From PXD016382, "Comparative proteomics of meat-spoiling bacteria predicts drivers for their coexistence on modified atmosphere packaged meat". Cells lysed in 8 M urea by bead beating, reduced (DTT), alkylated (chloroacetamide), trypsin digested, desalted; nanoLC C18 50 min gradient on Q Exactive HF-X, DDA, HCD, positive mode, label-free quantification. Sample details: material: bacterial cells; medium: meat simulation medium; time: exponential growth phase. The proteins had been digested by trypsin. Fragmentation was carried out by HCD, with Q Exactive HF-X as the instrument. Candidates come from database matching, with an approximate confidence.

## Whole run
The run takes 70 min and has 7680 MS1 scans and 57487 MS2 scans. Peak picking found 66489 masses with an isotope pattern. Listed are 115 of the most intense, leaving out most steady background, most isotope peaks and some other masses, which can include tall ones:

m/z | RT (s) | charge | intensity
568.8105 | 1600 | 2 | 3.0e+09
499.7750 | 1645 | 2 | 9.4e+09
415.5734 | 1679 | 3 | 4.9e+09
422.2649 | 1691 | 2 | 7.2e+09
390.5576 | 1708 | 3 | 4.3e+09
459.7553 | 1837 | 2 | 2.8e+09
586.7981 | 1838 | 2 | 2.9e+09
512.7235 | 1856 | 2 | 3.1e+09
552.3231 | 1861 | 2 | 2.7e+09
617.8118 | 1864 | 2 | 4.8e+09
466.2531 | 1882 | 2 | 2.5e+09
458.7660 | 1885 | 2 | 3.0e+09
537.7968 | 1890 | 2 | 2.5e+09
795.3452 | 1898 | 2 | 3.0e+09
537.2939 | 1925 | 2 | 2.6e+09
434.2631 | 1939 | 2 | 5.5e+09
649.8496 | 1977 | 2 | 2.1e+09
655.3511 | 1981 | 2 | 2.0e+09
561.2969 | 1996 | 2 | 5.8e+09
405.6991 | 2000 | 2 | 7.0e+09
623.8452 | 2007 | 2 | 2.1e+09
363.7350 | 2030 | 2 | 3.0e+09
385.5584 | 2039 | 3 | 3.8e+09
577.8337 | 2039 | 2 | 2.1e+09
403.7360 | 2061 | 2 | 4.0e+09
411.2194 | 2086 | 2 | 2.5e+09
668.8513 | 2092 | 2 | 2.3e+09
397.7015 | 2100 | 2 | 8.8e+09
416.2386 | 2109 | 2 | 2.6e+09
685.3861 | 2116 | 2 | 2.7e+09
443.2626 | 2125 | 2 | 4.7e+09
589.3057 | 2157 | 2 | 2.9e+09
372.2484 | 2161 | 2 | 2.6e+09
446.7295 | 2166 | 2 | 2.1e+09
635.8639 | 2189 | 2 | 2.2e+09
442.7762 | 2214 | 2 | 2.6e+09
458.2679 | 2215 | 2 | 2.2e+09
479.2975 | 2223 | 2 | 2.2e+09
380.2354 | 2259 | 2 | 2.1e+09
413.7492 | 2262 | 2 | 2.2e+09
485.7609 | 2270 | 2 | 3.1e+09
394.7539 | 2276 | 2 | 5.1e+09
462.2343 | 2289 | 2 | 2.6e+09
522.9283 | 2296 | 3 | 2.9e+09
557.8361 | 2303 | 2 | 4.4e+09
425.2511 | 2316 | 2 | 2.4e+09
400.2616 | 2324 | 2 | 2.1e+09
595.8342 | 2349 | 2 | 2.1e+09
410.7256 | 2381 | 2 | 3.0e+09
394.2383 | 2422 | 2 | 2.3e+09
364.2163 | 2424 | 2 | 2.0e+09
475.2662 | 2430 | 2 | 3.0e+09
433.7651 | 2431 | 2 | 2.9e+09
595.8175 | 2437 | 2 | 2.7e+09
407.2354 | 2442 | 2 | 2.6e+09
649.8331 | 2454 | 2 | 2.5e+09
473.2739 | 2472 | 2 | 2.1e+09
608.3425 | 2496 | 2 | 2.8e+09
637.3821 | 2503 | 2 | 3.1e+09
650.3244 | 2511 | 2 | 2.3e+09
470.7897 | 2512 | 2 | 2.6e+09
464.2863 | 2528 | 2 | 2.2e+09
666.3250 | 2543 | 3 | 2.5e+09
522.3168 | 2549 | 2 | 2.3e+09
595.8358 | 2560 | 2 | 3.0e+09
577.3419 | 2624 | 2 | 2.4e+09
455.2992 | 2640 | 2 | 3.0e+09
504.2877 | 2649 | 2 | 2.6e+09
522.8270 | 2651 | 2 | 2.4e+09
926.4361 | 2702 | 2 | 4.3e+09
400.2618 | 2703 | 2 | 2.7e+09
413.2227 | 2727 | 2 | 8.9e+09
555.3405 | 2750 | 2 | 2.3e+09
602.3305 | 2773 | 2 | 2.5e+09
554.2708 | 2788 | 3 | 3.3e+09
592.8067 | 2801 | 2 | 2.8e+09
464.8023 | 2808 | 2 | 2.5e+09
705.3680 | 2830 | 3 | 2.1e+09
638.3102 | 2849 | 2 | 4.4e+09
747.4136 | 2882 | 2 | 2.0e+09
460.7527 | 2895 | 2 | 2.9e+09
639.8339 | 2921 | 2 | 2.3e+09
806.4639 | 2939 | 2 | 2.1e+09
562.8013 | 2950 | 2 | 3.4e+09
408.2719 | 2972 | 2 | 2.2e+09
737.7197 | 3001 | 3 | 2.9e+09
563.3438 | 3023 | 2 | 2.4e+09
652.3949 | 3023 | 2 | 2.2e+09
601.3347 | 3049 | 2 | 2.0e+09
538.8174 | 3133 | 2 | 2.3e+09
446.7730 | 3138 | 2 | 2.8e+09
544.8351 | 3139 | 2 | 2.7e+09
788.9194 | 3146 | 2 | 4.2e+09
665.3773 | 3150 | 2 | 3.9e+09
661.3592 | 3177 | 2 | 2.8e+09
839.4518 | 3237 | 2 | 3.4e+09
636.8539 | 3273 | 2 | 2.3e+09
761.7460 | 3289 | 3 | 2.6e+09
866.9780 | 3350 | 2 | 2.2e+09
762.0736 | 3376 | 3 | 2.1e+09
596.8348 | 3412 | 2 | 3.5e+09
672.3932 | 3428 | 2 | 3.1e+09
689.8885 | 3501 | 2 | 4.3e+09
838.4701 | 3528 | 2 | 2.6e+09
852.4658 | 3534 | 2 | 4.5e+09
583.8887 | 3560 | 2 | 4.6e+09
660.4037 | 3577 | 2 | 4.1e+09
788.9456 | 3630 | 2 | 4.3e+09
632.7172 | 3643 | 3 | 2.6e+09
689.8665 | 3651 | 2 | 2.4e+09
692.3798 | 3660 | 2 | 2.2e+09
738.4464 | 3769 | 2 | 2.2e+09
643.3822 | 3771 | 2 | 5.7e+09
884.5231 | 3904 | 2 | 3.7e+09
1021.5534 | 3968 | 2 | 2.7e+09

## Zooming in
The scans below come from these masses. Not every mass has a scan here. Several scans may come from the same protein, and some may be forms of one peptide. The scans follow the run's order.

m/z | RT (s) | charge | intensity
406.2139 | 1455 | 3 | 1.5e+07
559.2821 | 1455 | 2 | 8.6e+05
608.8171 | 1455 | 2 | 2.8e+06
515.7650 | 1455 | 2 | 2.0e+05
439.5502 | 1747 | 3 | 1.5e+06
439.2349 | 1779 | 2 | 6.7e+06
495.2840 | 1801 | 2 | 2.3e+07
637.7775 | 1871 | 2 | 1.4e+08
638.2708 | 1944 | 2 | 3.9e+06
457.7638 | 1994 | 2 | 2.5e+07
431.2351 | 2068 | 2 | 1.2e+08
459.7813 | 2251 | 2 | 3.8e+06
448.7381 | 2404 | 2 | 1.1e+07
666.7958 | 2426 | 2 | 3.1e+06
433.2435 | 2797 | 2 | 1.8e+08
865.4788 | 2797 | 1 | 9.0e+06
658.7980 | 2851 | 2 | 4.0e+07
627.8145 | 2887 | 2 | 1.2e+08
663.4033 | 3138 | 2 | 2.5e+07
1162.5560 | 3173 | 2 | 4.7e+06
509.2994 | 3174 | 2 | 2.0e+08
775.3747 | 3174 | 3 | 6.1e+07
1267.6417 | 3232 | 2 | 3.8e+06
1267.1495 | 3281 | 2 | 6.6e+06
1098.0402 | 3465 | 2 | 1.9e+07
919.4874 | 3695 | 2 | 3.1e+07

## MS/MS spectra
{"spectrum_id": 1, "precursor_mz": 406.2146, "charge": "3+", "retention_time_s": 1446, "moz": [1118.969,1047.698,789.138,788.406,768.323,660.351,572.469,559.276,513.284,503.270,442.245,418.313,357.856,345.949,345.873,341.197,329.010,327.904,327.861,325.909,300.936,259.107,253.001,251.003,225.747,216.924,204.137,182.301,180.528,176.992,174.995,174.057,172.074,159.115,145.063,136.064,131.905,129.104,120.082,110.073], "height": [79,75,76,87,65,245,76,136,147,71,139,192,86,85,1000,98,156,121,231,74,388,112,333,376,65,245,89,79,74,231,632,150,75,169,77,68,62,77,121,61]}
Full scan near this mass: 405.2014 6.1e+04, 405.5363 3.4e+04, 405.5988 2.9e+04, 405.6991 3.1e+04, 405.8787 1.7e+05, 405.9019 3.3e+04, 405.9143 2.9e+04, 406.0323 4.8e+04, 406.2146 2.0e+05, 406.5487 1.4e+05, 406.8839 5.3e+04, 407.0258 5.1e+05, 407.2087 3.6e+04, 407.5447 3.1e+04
Candidate sequences:
#1 VSGNAQFATHGK (0.99)
From: lipoate--protein ligase (lplJ, A0A1D2LUD1)
Explained peaks: 204.14 -> y(2), 341.20 -> y(3), 442.25 -> y(4), 513.28 -> y(5), 660.35 -> y(6), 788.41 -> y(7), 559.28 -> y(11) 2+, 129.10 -> y(1)-H2O, 159.12 -> a(2), 110.07 -> Imm-H, 120.08 -> Imm-F

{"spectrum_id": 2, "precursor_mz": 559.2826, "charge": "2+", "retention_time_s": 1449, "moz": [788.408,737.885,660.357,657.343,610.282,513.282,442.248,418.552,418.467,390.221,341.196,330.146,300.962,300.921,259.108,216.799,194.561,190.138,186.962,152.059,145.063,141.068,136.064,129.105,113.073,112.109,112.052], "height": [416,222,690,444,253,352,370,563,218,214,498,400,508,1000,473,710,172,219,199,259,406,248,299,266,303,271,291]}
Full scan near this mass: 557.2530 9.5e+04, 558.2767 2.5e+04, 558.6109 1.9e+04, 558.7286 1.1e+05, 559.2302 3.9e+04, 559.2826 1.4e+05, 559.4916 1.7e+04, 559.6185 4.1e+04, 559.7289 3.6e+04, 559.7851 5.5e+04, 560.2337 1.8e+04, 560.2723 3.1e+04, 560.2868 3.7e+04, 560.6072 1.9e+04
Compared with scan 1, the neutral mass is about 99.07 Da lighter. The two peak together, so the shorter may have broken off the longer in the ion source. Shared peaks include that scan's y(3), y(4), y(5) and y(6).
Candidate sequences:
#1 SGNAQFATHGK (0.99)
From: lipoate--protein ligase (lplJ, A0A1D2LUD1)
Explained peaks: 341.20 -> y(3), 442.25 -> y(4), 513.28 -> y(5), 660.36 -> y(6), 145.06 -> b(2), 259.11 -> b(3), 330.15 -> b(4), 129.11 -> y(1)-H2O

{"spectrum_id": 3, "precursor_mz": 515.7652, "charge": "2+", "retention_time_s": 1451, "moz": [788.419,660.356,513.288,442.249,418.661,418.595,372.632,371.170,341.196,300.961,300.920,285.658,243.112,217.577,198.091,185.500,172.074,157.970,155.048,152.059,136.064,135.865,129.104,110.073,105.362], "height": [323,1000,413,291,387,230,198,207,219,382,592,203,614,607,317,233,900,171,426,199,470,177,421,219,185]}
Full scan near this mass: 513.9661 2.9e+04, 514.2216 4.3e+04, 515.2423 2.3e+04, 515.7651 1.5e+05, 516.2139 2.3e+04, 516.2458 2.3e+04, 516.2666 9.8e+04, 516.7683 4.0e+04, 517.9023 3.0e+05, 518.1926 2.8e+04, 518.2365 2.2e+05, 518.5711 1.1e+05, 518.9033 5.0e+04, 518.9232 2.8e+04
Relative to scan 2, this peptide measures about 87.03 Da lighter. The two peak together, so the shorter may have broken off the longer in the ion source. Shared peaks include scan 2's y(3), y(4), y(5) and y(6). Shifted by that mass: that scan's b(3) to 172.07 (b(2) here), b(4) to 243.11 (b(3) here).
Candidate sequences:
#1 GNAQFATHGK (0.99)
From: lipoate--protein ligase (lplJ, A0A1D2LUD1)
Explained peaks: 341.20 -> y(3), 442.25 -> y(4), 513.29 -> y(5), 660.36 -> y(6), 788.42 -> y(7), 172.07 -> b(2), 243.11 -> b(3), 371.17 -> b(4), 129.10 -> y(1)-H2O, 155.05 -> b(2)-NH3, 110.07 -> Imm-H

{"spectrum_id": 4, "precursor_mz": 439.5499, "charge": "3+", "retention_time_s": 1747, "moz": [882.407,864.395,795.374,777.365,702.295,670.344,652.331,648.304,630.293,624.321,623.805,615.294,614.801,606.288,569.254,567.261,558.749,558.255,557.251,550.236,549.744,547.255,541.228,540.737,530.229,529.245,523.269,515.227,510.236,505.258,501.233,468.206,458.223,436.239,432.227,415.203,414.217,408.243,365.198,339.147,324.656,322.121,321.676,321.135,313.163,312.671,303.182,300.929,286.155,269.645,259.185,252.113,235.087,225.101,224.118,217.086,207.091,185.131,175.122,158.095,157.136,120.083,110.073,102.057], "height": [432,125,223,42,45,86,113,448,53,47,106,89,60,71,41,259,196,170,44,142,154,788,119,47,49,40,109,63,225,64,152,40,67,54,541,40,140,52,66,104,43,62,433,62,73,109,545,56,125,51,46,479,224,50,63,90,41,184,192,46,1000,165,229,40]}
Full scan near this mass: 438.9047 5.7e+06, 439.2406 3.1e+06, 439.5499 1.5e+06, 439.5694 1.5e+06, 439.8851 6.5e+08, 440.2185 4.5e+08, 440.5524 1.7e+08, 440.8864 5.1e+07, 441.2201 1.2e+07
Candidate sequences: unknown

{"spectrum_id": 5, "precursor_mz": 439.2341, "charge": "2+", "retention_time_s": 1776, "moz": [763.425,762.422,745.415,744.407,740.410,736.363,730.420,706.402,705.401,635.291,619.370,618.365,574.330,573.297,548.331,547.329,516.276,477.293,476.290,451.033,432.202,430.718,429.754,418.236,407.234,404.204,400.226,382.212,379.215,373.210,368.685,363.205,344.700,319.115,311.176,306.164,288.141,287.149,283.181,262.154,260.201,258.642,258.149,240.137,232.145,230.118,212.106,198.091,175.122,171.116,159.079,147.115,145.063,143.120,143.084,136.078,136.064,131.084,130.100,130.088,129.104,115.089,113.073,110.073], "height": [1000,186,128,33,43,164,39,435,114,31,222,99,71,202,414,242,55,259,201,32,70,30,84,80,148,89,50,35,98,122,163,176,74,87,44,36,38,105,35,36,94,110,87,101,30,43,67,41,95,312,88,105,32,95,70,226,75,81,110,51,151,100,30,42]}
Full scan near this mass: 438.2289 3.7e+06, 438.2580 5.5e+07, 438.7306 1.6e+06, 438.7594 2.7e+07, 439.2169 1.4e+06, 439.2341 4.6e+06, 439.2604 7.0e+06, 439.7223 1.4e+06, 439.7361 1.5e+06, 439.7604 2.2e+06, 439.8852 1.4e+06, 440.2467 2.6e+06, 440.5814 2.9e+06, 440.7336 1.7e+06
Candidate sequences:
#1 M(+15.99)GVNAELK (0.90)
From: lipoate--protein ligase (lplJ, A0A1D2LUD1)
Explained peaks: 147.12 -> y(1), 260.20 -> y(2), 574.33 -> y(5), 730.42 -> y(7), 130.09 -> y(1)-NH3, 430.72 -> prec-NH3 2+

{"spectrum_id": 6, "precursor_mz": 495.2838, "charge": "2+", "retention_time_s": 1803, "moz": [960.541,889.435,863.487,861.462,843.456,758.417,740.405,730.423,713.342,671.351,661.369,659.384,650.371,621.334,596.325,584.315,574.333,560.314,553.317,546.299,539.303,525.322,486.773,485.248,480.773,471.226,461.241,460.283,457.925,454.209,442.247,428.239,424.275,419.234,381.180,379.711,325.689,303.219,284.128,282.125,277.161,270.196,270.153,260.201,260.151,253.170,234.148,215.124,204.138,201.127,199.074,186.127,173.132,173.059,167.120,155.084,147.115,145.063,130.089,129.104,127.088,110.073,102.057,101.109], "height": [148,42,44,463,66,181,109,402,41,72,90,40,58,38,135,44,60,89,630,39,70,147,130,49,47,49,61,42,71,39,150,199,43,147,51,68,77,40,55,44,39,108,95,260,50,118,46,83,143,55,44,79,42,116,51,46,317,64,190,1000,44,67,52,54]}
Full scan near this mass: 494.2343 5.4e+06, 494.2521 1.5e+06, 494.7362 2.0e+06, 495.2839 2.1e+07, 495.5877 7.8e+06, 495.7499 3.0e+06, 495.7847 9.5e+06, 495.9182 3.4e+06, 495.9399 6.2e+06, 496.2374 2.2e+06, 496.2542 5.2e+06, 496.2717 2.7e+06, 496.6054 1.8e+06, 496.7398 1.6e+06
Against scan 5, the neutral mass is about 112.10 Da heavier. Recurring here: scan 5's y(1), y(2), y(5) and y(7).
Candidate sequences:
#1 KMGVNAELK (0.99)
From: lipoate--protein ligase (lplJ, A0A1D2LUD1)
Explained peaks: 147.12 -> y(1), 260.20 -> y(2), 460.28 -> y(4), 574.33 -> y(5), 730.42 -> y(7), 861.46 -> y(8), 843.46 -> b(8), 129.10 -> y(1)-H2O, 130.09 -> y(1)-NH3, 713.34 -> b(7)-NH3, 101.11 -> a(1), 486.77 -> prec-NH3 2+, 102.06 -> Imm-E

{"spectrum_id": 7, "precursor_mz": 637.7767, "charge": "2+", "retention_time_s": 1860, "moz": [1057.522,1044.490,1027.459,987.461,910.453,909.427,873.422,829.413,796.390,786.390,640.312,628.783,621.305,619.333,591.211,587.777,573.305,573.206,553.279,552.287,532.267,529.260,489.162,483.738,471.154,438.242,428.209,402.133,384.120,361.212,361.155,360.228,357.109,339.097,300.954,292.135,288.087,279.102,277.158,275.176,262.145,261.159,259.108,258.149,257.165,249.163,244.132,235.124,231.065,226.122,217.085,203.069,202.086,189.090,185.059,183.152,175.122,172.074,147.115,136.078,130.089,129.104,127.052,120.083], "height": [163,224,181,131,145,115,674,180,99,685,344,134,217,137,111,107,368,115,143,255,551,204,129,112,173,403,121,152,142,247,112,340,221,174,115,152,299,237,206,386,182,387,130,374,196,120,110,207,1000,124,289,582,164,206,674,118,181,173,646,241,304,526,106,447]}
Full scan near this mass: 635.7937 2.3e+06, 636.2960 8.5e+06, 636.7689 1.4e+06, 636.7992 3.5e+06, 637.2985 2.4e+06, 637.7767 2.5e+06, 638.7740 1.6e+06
Candidate sequences:
#1 DDGNSFSNYQK (0.99)
From: lipoate--protein ligase (lplJ, A0A1D2LUD1)
Explained peaks: 147.12 -> y(1), 275.18 -> y(2), 438.24 -> y(3), 552.29 -> y(4), 786.39 -> y(6), 873.42 -> y(7), 987.46 -> y(8), 1044.49 -> y(9), 231.07 -> b(2), 288.09 -> b(3), 402.13 -> b(4), 489.16 -> b(5), 129.10 -> y(1)-H2O, 130.09 -> y(1)-NH3, 257.17 -> y(2)-H2O, 258.15 -> y(2)-NH3, 621.31 -> y(5)-H2O, 428.21 -> y(7)-H2O 2+, 1027.46 -> y(9)-NH3, 384.12 -> b(4)-H2O, 471.15 -> b(5)-H2O, 203.07 -> a(2), 172.07 -> GN internal, 202.09 -> NS internal, 259.11 -> GNS internal, 292.14 -> YQ internal, 120.08 -> Imm-F, 136.08 -> Imm-Y

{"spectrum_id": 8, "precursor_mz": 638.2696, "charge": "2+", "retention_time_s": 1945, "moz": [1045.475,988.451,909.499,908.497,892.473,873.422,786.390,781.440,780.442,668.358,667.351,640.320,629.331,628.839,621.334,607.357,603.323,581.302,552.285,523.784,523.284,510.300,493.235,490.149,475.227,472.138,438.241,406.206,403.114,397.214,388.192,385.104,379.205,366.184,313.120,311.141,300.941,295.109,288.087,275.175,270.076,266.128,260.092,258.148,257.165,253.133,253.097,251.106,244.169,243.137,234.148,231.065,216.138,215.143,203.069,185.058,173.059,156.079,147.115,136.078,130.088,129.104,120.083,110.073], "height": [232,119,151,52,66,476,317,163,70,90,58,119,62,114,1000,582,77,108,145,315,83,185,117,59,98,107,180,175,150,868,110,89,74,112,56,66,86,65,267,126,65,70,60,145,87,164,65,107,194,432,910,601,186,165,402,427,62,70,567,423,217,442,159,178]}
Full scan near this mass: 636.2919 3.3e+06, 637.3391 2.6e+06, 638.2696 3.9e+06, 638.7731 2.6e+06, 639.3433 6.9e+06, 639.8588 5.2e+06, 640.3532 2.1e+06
Against scan 7, the neutral mass is about 0.99 Da heavier. Recurring here: that scan's b(2), b(3), y(1), y(2), y(3), y(4), y(6) and y(7). Moved by the same mass: scan 7's b(4) to 403.11, b(5) to 490.15, y(8) to 988.45, y(9) to 1045.48.
Candidate sequences:
#1 DDGN(+0.98)SFSNYQK (0.99)
From: lipoate--protein ligase (lplJ, A0A1D2LUD1)
Explained peaks: 147.12 -> y(1), 275.18 -> y(2), 438.24 -> y(3), 552.29 -> y(4), 786.39 -> y(6), 873.42 -> y(7), 988.45 -> y(8), 1045.48 -> y(9), 231.07 -> b(2), 288.09 -> b(3), 403.11 -> b(4), 490.15 -> b(5), 129.10 -> y(1)-H2O, 130.09 -> y(1)-NH3, 257.17 -> y(2)-H2O, 258.15 -> y(2)-NH3, 270.08 -> b(3)-H2O, 385.10 -> b(4)-H2O, 472.14 -> b(5)-H2O, 203.07 -> a(2), 260.09 -> a(3), 120.08 -> Imm-F, 136.08 -> Imm-Y

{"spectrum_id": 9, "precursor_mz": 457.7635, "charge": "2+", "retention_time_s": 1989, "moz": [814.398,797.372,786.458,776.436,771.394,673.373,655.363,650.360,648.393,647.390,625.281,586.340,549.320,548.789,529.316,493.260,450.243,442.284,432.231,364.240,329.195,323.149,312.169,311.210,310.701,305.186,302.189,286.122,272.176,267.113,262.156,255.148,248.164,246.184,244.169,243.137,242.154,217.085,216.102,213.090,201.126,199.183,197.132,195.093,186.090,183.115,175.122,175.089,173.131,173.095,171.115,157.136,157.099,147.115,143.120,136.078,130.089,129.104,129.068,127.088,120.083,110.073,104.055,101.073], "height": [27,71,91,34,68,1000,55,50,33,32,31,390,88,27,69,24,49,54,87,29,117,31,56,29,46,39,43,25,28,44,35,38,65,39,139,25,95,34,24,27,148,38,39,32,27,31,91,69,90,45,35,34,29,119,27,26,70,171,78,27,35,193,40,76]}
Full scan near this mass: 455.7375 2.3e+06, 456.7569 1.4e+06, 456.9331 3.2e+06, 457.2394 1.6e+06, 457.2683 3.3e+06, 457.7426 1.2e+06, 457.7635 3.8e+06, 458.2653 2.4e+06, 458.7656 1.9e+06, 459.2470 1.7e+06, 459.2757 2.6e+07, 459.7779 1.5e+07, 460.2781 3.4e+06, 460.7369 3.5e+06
Candidate sequences:
#1 GAISGSLGPR (0.99)
From: Ribosomal RNA small subunit methyltransferase E (rsmE, A0A1D2LUY4)
Explained peaks: 175.12 -> y(1), 272.18 -> y(2), 329.20 -> y(3), 442.28 -> y(4), 529.32 -> y(5), 586.34 -> y(6), 673.37 -> y(7), 786.46 -> y(8), 129.07 -> b(2), 242.15 -> b(3), 255.15 -> y(2)-NH3, 312.17 -> y(3)-NH3, 655.36 -> y(7)-H2O, 101.07 -> a(2), 143.12 -> LG-CO internal, 171.12 -> LG internal, 173.13 -> IS-CO internal, 183.12 -> IS-H2O internal, 201.13 -> IS internal

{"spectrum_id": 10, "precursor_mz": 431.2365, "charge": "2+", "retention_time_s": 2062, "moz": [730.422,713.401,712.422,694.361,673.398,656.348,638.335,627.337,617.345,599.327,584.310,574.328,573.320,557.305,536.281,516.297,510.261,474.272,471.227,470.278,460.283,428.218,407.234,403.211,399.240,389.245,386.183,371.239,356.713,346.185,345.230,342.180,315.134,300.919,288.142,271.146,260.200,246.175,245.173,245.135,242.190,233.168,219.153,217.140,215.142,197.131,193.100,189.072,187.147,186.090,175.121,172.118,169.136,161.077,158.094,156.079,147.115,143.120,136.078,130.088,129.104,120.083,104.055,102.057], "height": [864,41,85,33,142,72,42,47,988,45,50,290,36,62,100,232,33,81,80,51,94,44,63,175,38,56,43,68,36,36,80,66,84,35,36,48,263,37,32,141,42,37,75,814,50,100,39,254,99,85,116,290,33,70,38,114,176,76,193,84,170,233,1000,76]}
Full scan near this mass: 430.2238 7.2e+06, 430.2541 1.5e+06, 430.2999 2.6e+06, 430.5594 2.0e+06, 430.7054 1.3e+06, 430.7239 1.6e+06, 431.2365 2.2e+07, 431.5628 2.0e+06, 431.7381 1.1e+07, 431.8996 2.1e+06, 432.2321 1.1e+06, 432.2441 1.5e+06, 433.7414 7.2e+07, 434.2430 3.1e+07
Against scan 5, this peptide measures about 16.00 Da lighter. The peaks in common include that scan's y(1), y(2), y(5) and y(7).
Candidate sequences:
#1 MGVNAELK (0.99)
From: lipoate--protein ligase (lplJ, A0A1D2LUD1)
Explained peaks: 147.12 -> y(1), 260.20 -> y(2), 389.25 -> y(3), 460.28 -> y(4), 574.33 -> y(5), 673.40 -> y(6), 730.42 -> y(7), 189.07 -> b(2), 288.14 -> b(3), 129.10 -> y(1)-H2O, 130.09 -> y(1)-NH3, 242.19 -> y(2)-H2O, 557.31 -> y(5)-NH3, 161.08 -> a(2), 271.15 -> GVN internal, 315.13 -> NAE internal, 342.18 -> GVNA internal, 428.22 -> NAEL internal, 102.06 -> Imm-E, 104.06 -> Imm-M

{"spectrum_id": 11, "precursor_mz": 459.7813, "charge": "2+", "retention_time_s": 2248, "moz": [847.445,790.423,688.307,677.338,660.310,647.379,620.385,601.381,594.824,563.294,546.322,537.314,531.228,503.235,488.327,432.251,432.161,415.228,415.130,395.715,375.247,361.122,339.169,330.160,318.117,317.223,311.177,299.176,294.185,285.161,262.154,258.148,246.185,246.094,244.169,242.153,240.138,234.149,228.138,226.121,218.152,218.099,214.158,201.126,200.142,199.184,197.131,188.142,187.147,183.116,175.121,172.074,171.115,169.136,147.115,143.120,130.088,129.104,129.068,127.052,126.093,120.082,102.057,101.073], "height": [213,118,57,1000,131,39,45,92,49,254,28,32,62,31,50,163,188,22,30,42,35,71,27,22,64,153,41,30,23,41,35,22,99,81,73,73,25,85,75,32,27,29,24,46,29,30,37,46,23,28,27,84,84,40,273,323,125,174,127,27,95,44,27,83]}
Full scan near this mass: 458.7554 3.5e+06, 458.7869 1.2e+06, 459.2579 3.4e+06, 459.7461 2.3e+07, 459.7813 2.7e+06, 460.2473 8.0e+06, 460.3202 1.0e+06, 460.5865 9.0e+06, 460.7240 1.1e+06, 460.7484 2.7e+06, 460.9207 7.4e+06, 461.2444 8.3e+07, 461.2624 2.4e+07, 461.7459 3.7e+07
Candidate sequences:
#1 NLAFQVVK (0.30)
#2 another sequence or form (0.70)
From: DNA helicase RecQ (recQ, A0AAW8R9C3, Carnobacterium divergens), if the peptide is right
Explained peaks: 147.12 -> y(1), 246.19 -> y(2), 620.39 -> y(5), 228.14 -> b(2), 299.18 -> b(3), 129.10 -> y(1)-H2O, 130.09 -> y(1)-NH3, 200.14 -> a(2), 101.07 -> Imm-Q, 120.08 -> Imm-F
Probable second peptide in the scan: AGINMDAVK [z=2] - 129.07 -> b(2), 242.15 -> b(3), 317.22 -> y(3), 432.25 -> y(4), 563.29 -> y(5), 677.34 -> y(6), 790.42 -> y(7), 847.45 -> y(8)

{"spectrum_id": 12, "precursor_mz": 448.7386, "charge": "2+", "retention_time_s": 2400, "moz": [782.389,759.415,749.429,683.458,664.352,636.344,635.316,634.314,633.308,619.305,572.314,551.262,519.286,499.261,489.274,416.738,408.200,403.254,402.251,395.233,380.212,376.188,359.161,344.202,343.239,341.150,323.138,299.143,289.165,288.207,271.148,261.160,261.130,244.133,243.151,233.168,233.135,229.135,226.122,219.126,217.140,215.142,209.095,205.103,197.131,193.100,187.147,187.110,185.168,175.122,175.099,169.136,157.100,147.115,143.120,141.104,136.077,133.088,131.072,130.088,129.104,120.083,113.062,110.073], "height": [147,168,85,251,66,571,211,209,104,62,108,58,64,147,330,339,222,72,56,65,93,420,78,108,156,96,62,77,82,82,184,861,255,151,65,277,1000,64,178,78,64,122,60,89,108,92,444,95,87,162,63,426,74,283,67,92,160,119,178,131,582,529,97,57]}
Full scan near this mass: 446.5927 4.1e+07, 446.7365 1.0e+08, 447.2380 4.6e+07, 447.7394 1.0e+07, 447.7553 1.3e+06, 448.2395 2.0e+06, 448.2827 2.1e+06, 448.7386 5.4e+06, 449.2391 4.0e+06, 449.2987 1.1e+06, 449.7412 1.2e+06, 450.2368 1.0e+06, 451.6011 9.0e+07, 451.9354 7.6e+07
Candidate sequences:
#1 M(+15.99)LFIDNK (0.99)
From: lipoate--protein ligase (lplJ, A0A1D2LUD1)
Explained peaks: 147.12 -> y(1), 261.16 -> y(2), 376.19 -> y(3), 489.27 -> y(4), 636.34 -> y(5), 749.43 -> y(6), 261.13 -> b(2), 408.20 -> b(3), 129.10 -> y(1)-H2O, 130.09 -> y(1)-NH3, 243.15 -> y(2)-H2O, 244.13 -> y(2)-NH3, 359.16 -> y(3)-NH3, 197.13 -> b(2)-CH4SO, 344.20 -> b(3)-CH4SO, 572.31 -> b(5)-CH4SO, 233.14 -> a(2), 416.74 -> prec-CH4SO 2+, 120.08 -> Imm-F

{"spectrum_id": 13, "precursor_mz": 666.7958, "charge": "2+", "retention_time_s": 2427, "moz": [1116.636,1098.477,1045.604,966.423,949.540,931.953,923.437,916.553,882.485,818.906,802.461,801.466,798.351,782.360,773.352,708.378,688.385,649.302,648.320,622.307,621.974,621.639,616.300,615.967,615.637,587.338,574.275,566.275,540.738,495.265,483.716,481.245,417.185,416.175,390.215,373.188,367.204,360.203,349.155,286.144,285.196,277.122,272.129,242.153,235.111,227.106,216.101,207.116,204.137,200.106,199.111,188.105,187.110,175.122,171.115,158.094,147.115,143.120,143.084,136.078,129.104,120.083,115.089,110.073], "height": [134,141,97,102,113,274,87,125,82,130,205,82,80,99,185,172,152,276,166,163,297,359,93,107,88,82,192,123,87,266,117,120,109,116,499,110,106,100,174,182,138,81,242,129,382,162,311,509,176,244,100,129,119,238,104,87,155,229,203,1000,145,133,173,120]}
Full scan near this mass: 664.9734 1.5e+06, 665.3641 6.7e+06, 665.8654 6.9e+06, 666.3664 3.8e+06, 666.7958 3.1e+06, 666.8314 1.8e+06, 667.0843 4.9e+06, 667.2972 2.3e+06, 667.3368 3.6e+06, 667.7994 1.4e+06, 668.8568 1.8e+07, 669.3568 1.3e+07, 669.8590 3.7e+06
Candidate sequences:
#1 YANW(+15.99)DWNYGK (0.40)
#2 YANWDW(+15.99)NYGK (0.35)
#3 another sequence or form (0.25)
The fragments leave the site open.
From: lipoate--protein ligase (lplJ, A0A1D2LUD1), if the peptide is right
Explained peaks, taking the likeliest candidate: 147.12 -> y(1), 204.14 -> y(2), 367.20 -> y(3), 481.25 -> y(4), 782.36 -> y(6), 1098.48 -> y(8), 235.11 -> b(2), 349.16 -> b(3), 129.10 -> y(1)-H2O, 187.11 -> y(2)-NH3, 966.42 -> y(7)-H2O, 483.72 -> y(7)-H2O 2+, 540.74 -> y(8)-H2O 2+, 207.12 -> a(2), 136.08 -> Imm-Y

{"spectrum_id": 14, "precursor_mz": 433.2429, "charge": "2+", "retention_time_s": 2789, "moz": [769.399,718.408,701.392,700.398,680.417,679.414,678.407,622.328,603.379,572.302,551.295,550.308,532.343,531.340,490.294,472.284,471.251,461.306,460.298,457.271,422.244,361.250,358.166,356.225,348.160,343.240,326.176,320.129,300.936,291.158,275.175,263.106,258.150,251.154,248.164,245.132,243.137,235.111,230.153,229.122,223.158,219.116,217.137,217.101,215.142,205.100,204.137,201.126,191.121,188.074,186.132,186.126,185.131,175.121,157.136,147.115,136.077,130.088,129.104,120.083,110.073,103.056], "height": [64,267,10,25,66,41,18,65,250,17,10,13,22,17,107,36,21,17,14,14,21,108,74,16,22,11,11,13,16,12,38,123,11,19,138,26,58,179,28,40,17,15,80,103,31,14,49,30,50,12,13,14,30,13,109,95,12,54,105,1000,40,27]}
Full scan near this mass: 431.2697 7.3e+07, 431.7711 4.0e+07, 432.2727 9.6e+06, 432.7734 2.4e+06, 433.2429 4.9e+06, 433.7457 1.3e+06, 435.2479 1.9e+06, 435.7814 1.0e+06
Candidate sequences:
#1 FDIELTK (0.99)
From: lipoate--protein ligase (lplJ, A0A1D2LUD1)
Explained peaks: 147.12 -> y(1), 248.16 -> y(2), 361.25 -> y(3), 490.29 -> y(4), 603.38 -> y(5), 718.41 -> y(6), 263.11 -> b(2), 129.10 -> y(1)-H2O, 130.09 -> y(1)-NH3, 230.15 -> y(2)-H2O, 343.24 -> y(3)-H2O, 472.28 -> y(4)-H2O, 700.40 -> y(6)-H2O, 235.11 -> a(2), 201.13 -> DI-CO internal, 215.14 -> LT internal, 229.12 -> DI internal, 243.14 -> IE internal, 356.23 -> IEL internal, 358.17 -> DIE internal, 457.27 -> IELT internal, 471.25 -> DIEL internal, 120.08 -> Imm-F

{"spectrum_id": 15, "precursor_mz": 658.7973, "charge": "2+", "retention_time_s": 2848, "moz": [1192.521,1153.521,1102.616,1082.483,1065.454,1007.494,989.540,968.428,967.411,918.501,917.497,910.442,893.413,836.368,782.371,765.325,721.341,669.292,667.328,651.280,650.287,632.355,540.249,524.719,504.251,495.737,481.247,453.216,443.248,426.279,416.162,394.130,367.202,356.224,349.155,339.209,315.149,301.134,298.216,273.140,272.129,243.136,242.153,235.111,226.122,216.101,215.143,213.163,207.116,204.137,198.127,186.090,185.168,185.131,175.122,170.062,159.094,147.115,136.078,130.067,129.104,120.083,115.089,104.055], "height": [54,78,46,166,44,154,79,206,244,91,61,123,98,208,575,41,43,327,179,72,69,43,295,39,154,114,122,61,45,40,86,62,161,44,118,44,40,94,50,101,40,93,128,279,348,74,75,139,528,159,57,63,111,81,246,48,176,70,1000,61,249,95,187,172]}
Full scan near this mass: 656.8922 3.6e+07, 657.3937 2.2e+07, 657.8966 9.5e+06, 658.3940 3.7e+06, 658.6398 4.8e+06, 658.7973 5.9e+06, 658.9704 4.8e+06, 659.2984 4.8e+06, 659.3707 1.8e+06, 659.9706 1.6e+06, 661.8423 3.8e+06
Candidate sequences:
#1 YANWDWNYGK (0.99)
From: lipoate--protein ligase (lplJ, A0A1D2LUD1)
Explained peaks: 147.12 -> y(1), 204.14 -> y(2), 367.20 -> y(3), 481.25 -> y(4), 667.33 -> y(5), 1082.48 -> y(8), 1153.52 -> y(9), 235.11 -> b(2), 349.16 -> b(3), 129.10 -> y(1)-H2O, 765.33 -> y(6)-NH3, 1065.45 -> y(8)-NH3, 207.12 -> a(2), 650.29 -> prec-NH3 2+, 416.16 -> NWD internal, 136.08 -> Imm-Y, 159.09 -> Imm-W

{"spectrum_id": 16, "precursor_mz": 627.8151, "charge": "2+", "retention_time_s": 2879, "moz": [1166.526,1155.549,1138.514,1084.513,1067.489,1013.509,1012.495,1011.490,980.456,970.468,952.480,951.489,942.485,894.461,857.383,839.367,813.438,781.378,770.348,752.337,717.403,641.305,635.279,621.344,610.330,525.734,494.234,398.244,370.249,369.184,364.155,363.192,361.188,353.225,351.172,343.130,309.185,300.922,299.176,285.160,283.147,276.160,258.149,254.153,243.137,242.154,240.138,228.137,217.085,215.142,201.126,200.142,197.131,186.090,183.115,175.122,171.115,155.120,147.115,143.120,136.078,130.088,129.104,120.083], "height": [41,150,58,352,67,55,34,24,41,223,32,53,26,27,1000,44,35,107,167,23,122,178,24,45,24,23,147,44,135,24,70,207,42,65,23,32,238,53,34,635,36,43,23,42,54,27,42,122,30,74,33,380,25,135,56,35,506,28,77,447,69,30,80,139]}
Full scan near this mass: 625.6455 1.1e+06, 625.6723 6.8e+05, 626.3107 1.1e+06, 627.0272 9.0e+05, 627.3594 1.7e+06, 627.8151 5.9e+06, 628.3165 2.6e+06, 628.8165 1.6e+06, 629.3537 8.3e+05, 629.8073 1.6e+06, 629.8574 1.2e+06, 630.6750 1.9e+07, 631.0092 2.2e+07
Candidate sequences:
#1 VANISEFMSEK (0.99)
From: lipoate--protein ligase (lplJ, A0A1D2LUD1)
Explained peaks: 147.12 -> y(1), 276.16 -> y(2), 363.19 -> y(3), 494.23 -> y(4), 641.31 -> y(5), 770.35 -> y(6), 857.38 -> y(7), 970.47 -> y(8), 1084.51 -> y(9), 1155.55 -> y(10), 171.12 -> b(2), 285.16 -> b(3), 398.24 -> b(4), 129.10 -> y(1)-H2O, 130.09 -> y(1)-NH3, 258.15 -> y(2)-H2O, 752.34 -> y(6)-H2O, 839.37 -> y(7)-H2O, 1067.49 -> y(9)-NH3, 1138.51 -> y(10)-NH3, 143.12 -> a(2), 370.25 -> a(4), 183.12 -> IS-H2O internal, 186.09 -> AN internal, 200.14 -> NI-CO internal, 201.13 -> IS internal, 217.09 -> SE internal, 228.14 -> NI internal, 299.18 -> ANI internal, 364.16 -> SEF internal, 120.08 -> Imm-F

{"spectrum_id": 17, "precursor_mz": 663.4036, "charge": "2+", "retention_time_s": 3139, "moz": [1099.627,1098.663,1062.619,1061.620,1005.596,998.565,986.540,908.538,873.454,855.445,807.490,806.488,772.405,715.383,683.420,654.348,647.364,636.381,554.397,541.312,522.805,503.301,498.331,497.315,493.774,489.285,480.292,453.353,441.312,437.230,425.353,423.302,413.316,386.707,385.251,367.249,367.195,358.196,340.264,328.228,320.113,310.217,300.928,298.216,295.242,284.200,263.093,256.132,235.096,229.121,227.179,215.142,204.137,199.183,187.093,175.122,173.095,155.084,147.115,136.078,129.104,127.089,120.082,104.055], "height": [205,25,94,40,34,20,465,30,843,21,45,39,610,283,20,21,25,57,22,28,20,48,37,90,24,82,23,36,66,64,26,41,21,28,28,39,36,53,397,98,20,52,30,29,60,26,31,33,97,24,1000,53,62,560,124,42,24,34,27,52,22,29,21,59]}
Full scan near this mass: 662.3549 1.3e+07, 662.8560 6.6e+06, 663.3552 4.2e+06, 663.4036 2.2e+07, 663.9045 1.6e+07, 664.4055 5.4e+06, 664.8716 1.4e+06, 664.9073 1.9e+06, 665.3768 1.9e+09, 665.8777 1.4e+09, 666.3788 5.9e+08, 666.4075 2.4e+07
Candidate sequences:
#1 LLIITGPEGGLSR (0.99)
From: Ribosomal RNA small subunit methyltransferase E (rsmE, A0A1D2LUY4)
Explained peaks: 175.12 -> y(1), 489.29 -> y(5), 715.38 -> y(7), 358.20 -> y(7) 2+, 772.41 -> y(8), 386.71 -> y(8) 2+, 873.45 -> y(9), 437.23 -> y(9) 2+, 986.54 -> y(10), 493.77 -> y(10) 2+, 1099.63 -> y(11), 227.18 -> b(2), 340.26 -> b(3), 453.35 -> b(4), 554.40 -> b(5), 855.45 -> y(9)-H2O, 541.31 -> y(11)-H2O 2+, 199.18 -> a(2), 425.35 -> a(4), 127.09 -> GP-CO internal, 155.08 -> GP internal, 215.14 -> IT internal, 256.13 -> TGP internal, 310.22 -> IIT-H2O internal, 328.23 -> IIT internal, 385.25 -> IITG internal, 441.31 -> LIIT internal
Probable second peptide in the scan: MMGPTGIGVLYGK [z=2] - 147.12 -> y(1), 204.14 -> y(2), 263.09 -> b(2), 320.11 -> b(3), 480.29 -> y(4), 636.38 -> y(6), 806.49 -> y(8), 1061.62 -> y(11)

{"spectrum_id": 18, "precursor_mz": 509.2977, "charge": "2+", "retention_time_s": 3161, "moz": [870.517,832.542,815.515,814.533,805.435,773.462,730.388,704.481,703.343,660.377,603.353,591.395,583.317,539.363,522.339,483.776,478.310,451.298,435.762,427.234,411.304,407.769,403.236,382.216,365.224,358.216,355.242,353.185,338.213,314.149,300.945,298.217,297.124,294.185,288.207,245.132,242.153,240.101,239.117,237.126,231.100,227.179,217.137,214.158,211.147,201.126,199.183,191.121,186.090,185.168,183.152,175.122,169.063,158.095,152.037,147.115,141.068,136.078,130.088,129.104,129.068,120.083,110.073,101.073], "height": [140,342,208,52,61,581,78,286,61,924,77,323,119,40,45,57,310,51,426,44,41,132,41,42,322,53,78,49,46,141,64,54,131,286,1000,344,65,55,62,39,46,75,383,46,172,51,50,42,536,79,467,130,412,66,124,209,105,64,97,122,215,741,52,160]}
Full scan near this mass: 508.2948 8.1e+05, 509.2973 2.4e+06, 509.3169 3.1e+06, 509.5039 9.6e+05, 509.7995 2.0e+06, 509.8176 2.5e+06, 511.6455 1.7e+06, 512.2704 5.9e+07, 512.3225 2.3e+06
Candidate sequences:
#1 FPIGSIDIR (0.99)
From: lipoate--protein ligase (lplJ, A0A1D2LUD1)
Explained peaks: 175.12 -> y(1), 288.21 -> y(2), 403.24 -> y(3), 603.35 -> y(5), 660.38 -> y(6), 773.46 -> y(7), 870.52 -> y(8), 435.76 -> y(8) 2+, 245.13 -> b(2), 358.22 -> b(3), 730.39 -> b(7), 158.10 -> y(1)-NH3, 217.14 -> a(2), 183.15 -> PI-CO internal, 201.13 -> SI internal, 211.15 -> PI internal, 583.32 -> PIGSID internal, 120.08 -> Imm-F
Probable second peptide in the scan: GQQLLLAFK [z=2] - 147.12 -> y(1), 186.09 -> b(2), 294.19 -> y(2), 314.15 -> b(3), 365.22 -> y(3), 427.23 -> b(4), 478.31 -> y(4), 591.40 -> y(5), 704.48 -> y(6), 832.54 -> y(7)

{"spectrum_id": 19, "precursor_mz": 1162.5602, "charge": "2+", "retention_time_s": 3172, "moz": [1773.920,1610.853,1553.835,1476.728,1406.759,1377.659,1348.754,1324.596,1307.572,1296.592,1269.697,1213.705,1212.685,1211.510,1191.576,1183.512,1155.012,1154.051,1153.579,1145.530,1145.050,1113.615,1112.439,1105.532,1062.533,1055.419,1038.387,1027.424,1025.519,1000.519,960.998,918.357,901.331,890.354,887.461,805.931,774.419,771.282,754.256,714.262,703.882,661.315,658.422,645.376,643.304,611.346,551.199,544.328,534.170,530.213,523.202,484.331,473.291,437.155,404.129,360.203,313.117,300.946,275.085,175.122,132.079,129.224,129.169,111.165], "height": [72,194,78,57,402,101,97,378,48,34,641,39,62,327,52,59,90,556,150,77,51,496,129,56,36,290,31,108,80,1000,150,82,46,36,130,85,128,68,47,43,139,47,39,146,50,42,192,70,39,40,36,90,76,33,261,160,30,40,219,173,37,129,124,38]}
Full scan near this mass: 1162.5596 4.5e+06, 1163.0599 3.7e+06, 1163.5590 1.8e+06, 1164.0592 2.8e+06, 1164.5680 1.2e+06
Candidate sequences:
#1 NC(+57.02)EFYGFHGVLPEETALGQR (0.99)
From: 7,8-dihydroneopterin aldolase (folB, A0A1D2LGS3)
Explained peaks: 175.12 -> y(1), 360.20 -> y(3), 473.29 -> y(4), 544.33 -> y(5), 645.38 -> y(6), 774.42 -> y(7), 1000.52 -> y(9), 1113.62 -> y(10), 1212.69 -> y(11), 1269.70 -> y(12), 1406.76 -> y(13), 703.88 -> y(13) 2+, 1553.84 -> y(14), 1610.85 -> y(15), 805.93 -> y(15) 2+, 1773.92 -> y(16), 887.46 -> y(16) 2+, 961.00 -> y(17) 2+, 1025.52 -> y(18) 2+, 1105.53 -> y(19) 2+, 275.09 -> b(2), 404.13 -> b(3), 551.20 -> b(4), 714.26 -> b(5), 771.28 -> b(6), 918.36 -> b(7), 1055.42 -> b(8), 1112.44 -> b(9), 1211.51 -> b(10), 1324.60 -> b(11), 534.17 -> b(4)-NH3, 754.26 -> b(6)-NH3, 901.33 -> b(7)-NH3, 1038.39 -> b(8)-NH3, 1307.57 -> b(11)-NH3, 523.20 -> a(4), 1027.42 -> a(8), 1183.51 -> a(10), 1154.05 -> prec-NH3 2+, 437.16 -> C(+57.02)EF internal

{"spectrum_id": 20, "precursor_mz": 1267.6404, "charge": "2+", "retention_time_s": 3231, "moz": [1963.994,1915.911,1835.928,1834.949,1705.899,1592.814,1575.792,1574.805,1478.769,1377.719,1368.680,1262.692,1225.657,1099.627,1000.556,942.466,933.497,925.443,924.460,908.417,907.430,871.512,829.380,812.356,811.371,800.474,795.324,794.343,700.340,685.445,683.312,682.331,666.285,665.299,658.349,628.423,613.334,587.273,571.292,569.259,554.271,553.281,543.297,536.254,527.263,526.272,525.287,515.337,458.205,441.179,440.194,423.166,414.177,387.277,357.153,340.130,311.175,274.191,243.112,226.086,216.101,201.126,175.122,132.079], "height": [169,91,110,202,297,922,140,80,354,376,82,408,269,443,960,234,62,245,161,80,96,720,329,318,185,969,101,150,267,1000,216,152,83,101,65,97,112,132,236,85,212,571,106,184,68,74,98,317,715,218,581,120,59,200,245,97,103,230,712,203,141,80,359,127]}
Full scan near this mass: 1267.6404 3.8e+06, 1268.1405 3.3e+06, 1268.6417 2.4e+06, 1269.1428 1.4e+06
Candidate sequences:
#1 NQNTIEEINTDYVEAN(+0.98)GIQIVR (0.99)
From: lipoate--protein ligase (lplJ, A0A1D2LUD1)
Explained peaks: 175.12 -> y(1), 274.19 -> y(2), 387.28 -> y(3), 515.34 -> y(4), 628.42 -> y(5), 685.45 -> y(6), 800.47 -> y(7), 871.51 -> y(8), 1000.56 -> y(9), 1099.63 -> y(10), 1262.69 -> y(11), 1377.72 -> y(12), 1478.77 -> y(13), 1592.81 -> y(14), 1705.90 -> y(15), 1834.95 -> y(16), 1963.99 -> y(17), 243.11 -> b(2), 357.15 -> b(3), 458.21 -> b(4), 571.29 -> b(5), 700.34 -> b(6), 829.38 -> b(7), 942.47 -> b(8), 1574.81 -> y(14)-H2O, 1575.79 -> y(14)-NH3, 226.09 -> b(2)-NH3, 340.13 -> b(3)-NH3, 440.19 -> b(4)-H2O, 441.18 -> b(4)-NH3, 553.28 -> b(5)-H2O, 682.33 -> b(6)-H2O, 683.31 -> b(6)-NH3, 811.37 -> b(7)-H2O, 812.36 -> b(7)-NH3, 924.46 -> b(8)-H2O, 925.44 -> b(8)-NH3, 543.30 -> a(5), 216.10 -> NT internal

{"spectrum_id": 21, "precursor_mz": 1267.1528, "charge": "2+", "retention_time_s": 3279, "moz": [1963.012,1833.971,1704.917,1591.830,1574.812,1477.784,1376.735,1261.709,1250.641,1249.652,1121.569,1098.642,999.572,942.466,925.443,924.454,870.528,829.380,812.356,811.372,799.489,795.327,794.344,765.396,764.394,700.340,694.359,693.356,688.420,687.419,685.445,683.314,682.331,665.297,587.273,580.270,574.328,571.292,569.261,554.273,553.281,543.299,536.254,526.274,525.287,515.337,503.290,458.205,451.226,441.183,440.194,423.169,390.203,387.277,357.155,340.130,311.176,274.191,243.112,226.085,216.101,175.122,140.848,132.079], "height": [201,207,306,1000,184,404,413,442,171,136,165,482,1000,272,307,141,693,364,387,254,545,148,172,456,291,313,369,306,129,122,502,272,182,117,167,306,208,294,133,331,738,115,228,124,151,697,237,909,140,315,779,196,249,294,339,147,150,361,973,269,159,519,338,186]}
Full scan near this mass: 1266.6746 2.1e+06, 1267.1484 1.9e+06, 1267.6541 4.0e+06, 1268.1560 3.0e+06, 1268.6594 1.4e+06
Relative to scan 20, the neutral mass is about 0.98 Da lighter. The peaks in common include scan 20's b(6), b(7), b(8), y(1), y(2), y(3), y(4) and y(6). Shifted by that mass: scan 20's y(7) to 799.49, y(8) to 870.53, y(9) to 999.57, y(10) to 1098.64, y(11) to 1261.71.
Candidate sequences:
#1 NQNTIEEINTDYVEANGIQIVR (0.99)
From: lipoate--protein ligase (lplJ, A0A1D2LUD1)
Explained peaks: 175.12 -> y(1), 274.19 -> y(2), 387.28 -> y(3), 515.34 -> y(4), 685.45 -> y(6), 799.49 -> y(7), 870.53 -> y(8), 999.57 -> y(9), 1098.64 -> y(10), 1261.71 -> y(11), 1376.74 -> y(12), 1477.78 -> y(13), 1591.83 -> y(14), 1704.92 -> y(15), 1833.97 -> y(16), 1963.01 -> y(17), 243.11 -> b(2), 357.16 -> b(3), 458.21 -> b(4), 571.29 -> b(5), 700.34 -> b(6), 829.38 -> b(7), 942.47 -> b(8), 1574.81 -> y(14)-NH3, 226.09 -> b(2)-NH3, 340.13 -> b(3)-NH3, 440.19 -> b(4)-H2O, 441.18 -> b(4)-NH3, 553.28 -> b(5)-H2O, 682.33 -> b(6)-H2O, 683.31 -> b(6)-NH3, 811.37 -> b(7)-H2O, 812.36 -> b(7)-NH3, 924.45 -> b(8)-H2O, 925.44 -> b(8)-NH3, 543.30 -> a(5), 216.10 -> NT internal

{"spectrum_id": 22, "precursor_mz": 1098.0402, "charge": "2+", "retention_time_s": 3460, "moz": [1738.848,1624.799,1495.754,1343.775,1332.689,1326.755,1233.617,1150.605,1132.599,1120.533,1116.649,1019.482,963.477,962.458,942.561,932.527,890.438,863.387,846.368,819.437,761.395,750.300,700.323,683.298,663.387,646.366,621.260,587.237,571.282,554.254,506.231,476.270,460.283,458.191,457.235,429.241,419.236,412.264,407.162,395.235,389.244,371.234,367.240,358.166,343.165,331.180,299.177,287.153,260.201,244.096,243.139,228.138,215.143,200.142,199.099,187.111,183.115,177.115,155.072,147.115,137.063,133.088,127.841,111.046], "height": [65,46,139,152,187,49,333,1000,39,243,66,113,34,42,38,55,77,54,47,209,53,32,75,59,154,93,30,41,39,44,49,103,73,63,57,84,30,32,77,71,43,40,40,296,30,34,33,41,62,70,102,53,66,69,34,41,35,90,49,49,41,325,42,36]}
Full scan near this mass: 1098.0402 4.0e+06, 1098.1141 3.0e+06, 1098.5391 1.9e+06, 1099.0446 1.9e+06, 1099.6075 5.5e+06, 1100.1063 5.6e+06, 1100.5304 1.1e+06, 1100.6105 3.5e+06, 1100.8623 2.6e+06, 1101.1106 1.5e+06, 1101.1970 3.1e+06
Candidate sequences:
#1 IEDVNEYVLTEEDWAEIK (0.99)
From: lipoate--protein ligase (lplJ, A0A1D2LUD1)
Explained peaks: 147.12 -> y(1), 260.20 -> y(2), 389.24 -> y(3), 460.28 -> y(4), 646.37 -> y(5), 761.40 -> y(6), 890.44 -> y(7), 1019.48 -> y(8), 1120.53 -> y(9), 1233.62 -> y(10), 1332.69 -> y(11), 1495.75 -> y(12), 1624.80 -> y(13), 1738.85 -> y(14), 243.14 -> b(2), 358.17 -> b(3), 457.24 -> b(4), 571.28 -> b(5), 700.32 -> b(6), 863.39 -> b(7), 962.46 -> b(8), 371.23 -> y(3)-H2O, 554.25 -> b(5)-NH3, 683.30 -> b(6)-NH3, 846.37 -> b(7)-NH3, 215.14 -> a(2), 429.24 -> a(4), 244.10 -> NE internal, 343.17 -> VNE internal, 407.16 -> NEY internal, 506.23 -> VNEY internal

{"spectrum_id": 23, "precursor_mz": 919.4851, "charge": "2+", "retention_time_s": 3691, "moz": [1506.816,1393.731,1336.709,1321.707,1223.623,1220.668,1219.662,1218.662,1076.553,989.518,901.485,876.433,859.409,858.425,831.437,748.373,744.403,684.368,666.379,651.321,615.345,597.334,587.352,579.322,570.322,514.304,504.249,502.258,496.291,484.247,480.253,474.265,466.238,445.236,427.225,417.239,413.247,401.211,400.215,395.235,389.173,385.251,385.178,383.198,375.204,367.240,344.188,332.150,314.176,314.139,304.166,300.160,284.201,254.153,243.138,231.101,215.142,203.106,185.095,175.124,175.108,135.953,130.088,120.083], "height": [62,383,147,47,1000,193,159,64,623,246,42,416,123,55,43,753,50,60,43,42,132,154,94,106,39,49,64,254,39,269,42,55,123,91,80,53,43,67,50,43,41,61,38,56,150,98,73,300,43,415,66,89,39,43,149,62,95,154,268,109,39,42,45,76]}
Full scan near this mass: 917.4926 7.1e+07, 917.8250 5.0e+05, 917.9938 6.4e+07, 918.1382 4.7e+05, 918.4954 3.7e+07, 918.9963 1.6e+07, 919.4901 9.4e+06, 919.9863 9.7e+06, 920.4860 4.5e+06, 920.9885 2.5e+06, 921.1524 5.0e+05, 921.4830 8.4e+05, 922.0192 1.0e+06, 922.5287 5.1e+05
Candidate sequences:
#1 TTELGIFSIQPFEAER (0.99)
From: Ribosomal RNA small subunit methyltransferase E (rsmE, A0A1D2LUY4)
Explained peaks: 175.12 -> y(1), 304.17 -> y(2), 375.20 -> y(3), 504.25 -> y(4), 651.32 -> y(5), 748.37 -> y(6), 876.43 -> y(7), 989.52 -> y(8), 1076.55 -> y(9), 1223.62 -> y(10), 1336.71 -> y(11), 1393.73 -> y(12), 1506.82 -> y(13), 203.11 -> b(2), 332.15 -> b(3), 445.24 -> b(4), 502.26 -> b(5), 615.35 -> b(6), 858.43 -> y(7)-H2O, 859.41 -> y(7)-NH3, 185.10 -> b(2)-H2O, 314.14 -> b(3)-H2O, 427.23 -> b(4)-H2O, 484.25 -> b(5)-H2O, 597.33 -> b(6)-H2O, 744.40 -> b(7)-H2O, 831.44 -> b(8)-H2O, 175.11 -> a(2), 417.24 -> a(4), 474.27 -> a(5), 587.35 -> a(6), 215.14 -> EL-CO internal, 231.10 -> TE internal, 243.14 -> EL internal, 284.20 -> LGI internal, 300.16 -> ELG internal, 344.19 -> TEL internal, 401.21 -> TELG internal, 413.25 -> ELGI internal, 120.08 -> Imm-F

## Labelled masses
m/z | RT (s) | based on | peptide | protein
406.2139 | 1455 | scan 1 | VSGNAQFATHGK | lplJ
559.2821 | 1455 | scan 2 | SGNAQFATHGK | lplJ
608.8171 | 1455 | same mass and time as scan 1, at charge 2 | VSGNAQFATHGK | lplJ
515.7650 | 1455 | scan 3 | GNAQFATHGK | lplJ
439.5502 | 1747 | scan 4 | unknown | -
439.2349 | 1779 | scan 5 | M(+15.99)GVNAELK | lplJ
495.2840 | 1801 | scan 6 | KMGVNAELK | lplJ
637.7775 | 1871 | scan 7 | DDGNSFSNYQK | lplJ
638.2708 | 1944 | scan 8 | DDGN(+0.98)SFSNYQK | lplJ
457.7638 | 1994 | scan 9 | GAISGSLGPR | rsmE
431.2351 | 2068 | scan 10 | MGVNAELK | lplJ
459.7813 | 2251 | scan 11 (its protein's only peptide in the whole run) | NLAFQVVK (only a guess) | recQ, if the peptide is right (rests on one peptide)
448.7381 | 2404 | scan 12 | M(+15.99)LFIDNK | lplJ
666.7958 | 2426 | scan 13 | YANW(+15.99)DWNYGK (only a guess) | lplJ, if the peptide is right
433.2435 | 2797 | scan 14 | FDIELTK | lplJ
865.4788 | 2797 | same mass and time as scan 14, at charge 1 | FDIELTK | lplJ
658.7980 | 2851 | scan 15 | YANWDWNYGK | lplJ
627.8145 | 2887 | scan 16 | VANISEFMSEK | lplJ
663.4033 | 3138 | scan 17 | LLIITGPEGGLSR | rsmE
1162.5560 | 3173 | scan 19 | NC(+57.02)EFYGFHGVLPEETALGQR | folB
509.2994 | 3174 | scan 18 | FPIGSIDIR | lplJ
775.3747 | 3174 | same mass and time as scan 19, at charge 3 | NC(+57.02)EFYGFHGVLPEETALGQR | folB
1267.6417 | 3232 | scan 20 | NQNTIEEINTDYVEAN(+0.98)GIQIVR | lplJ
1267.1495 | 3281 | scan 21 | NQNTIEEINTDYVEANGIQIVR | lplJ
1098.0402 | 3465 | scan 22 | IEDVNEYVLTEEDWAEIK | lplJ
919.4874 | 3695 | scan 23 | TTELGIFSIQPFEAER | rsmE

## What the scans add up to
- Scans 1, 2, 3, 5, 6, 7, 8, 10, 12, 14, 15, 16, 18, 20, 21 and 22: 13 peptides of lipoate--protein ligase (lplJ, A0A1D2LUD1). These scans cover residues 1-7, 47-68, 91-101, 112-120, 132-143, 182-192, 212-229, 236-245, 249-255 and 257-265 of its 331 residues. Scan 13 may belong here too.
- Scans 9, 17 and 23: 3 peptides of Ribosomal RNA small subunit methyltransferase E (rsmE, A0A1D2LUY4). These scans cover residues 97-112, 196-208 and 218-227 of its 248 residues.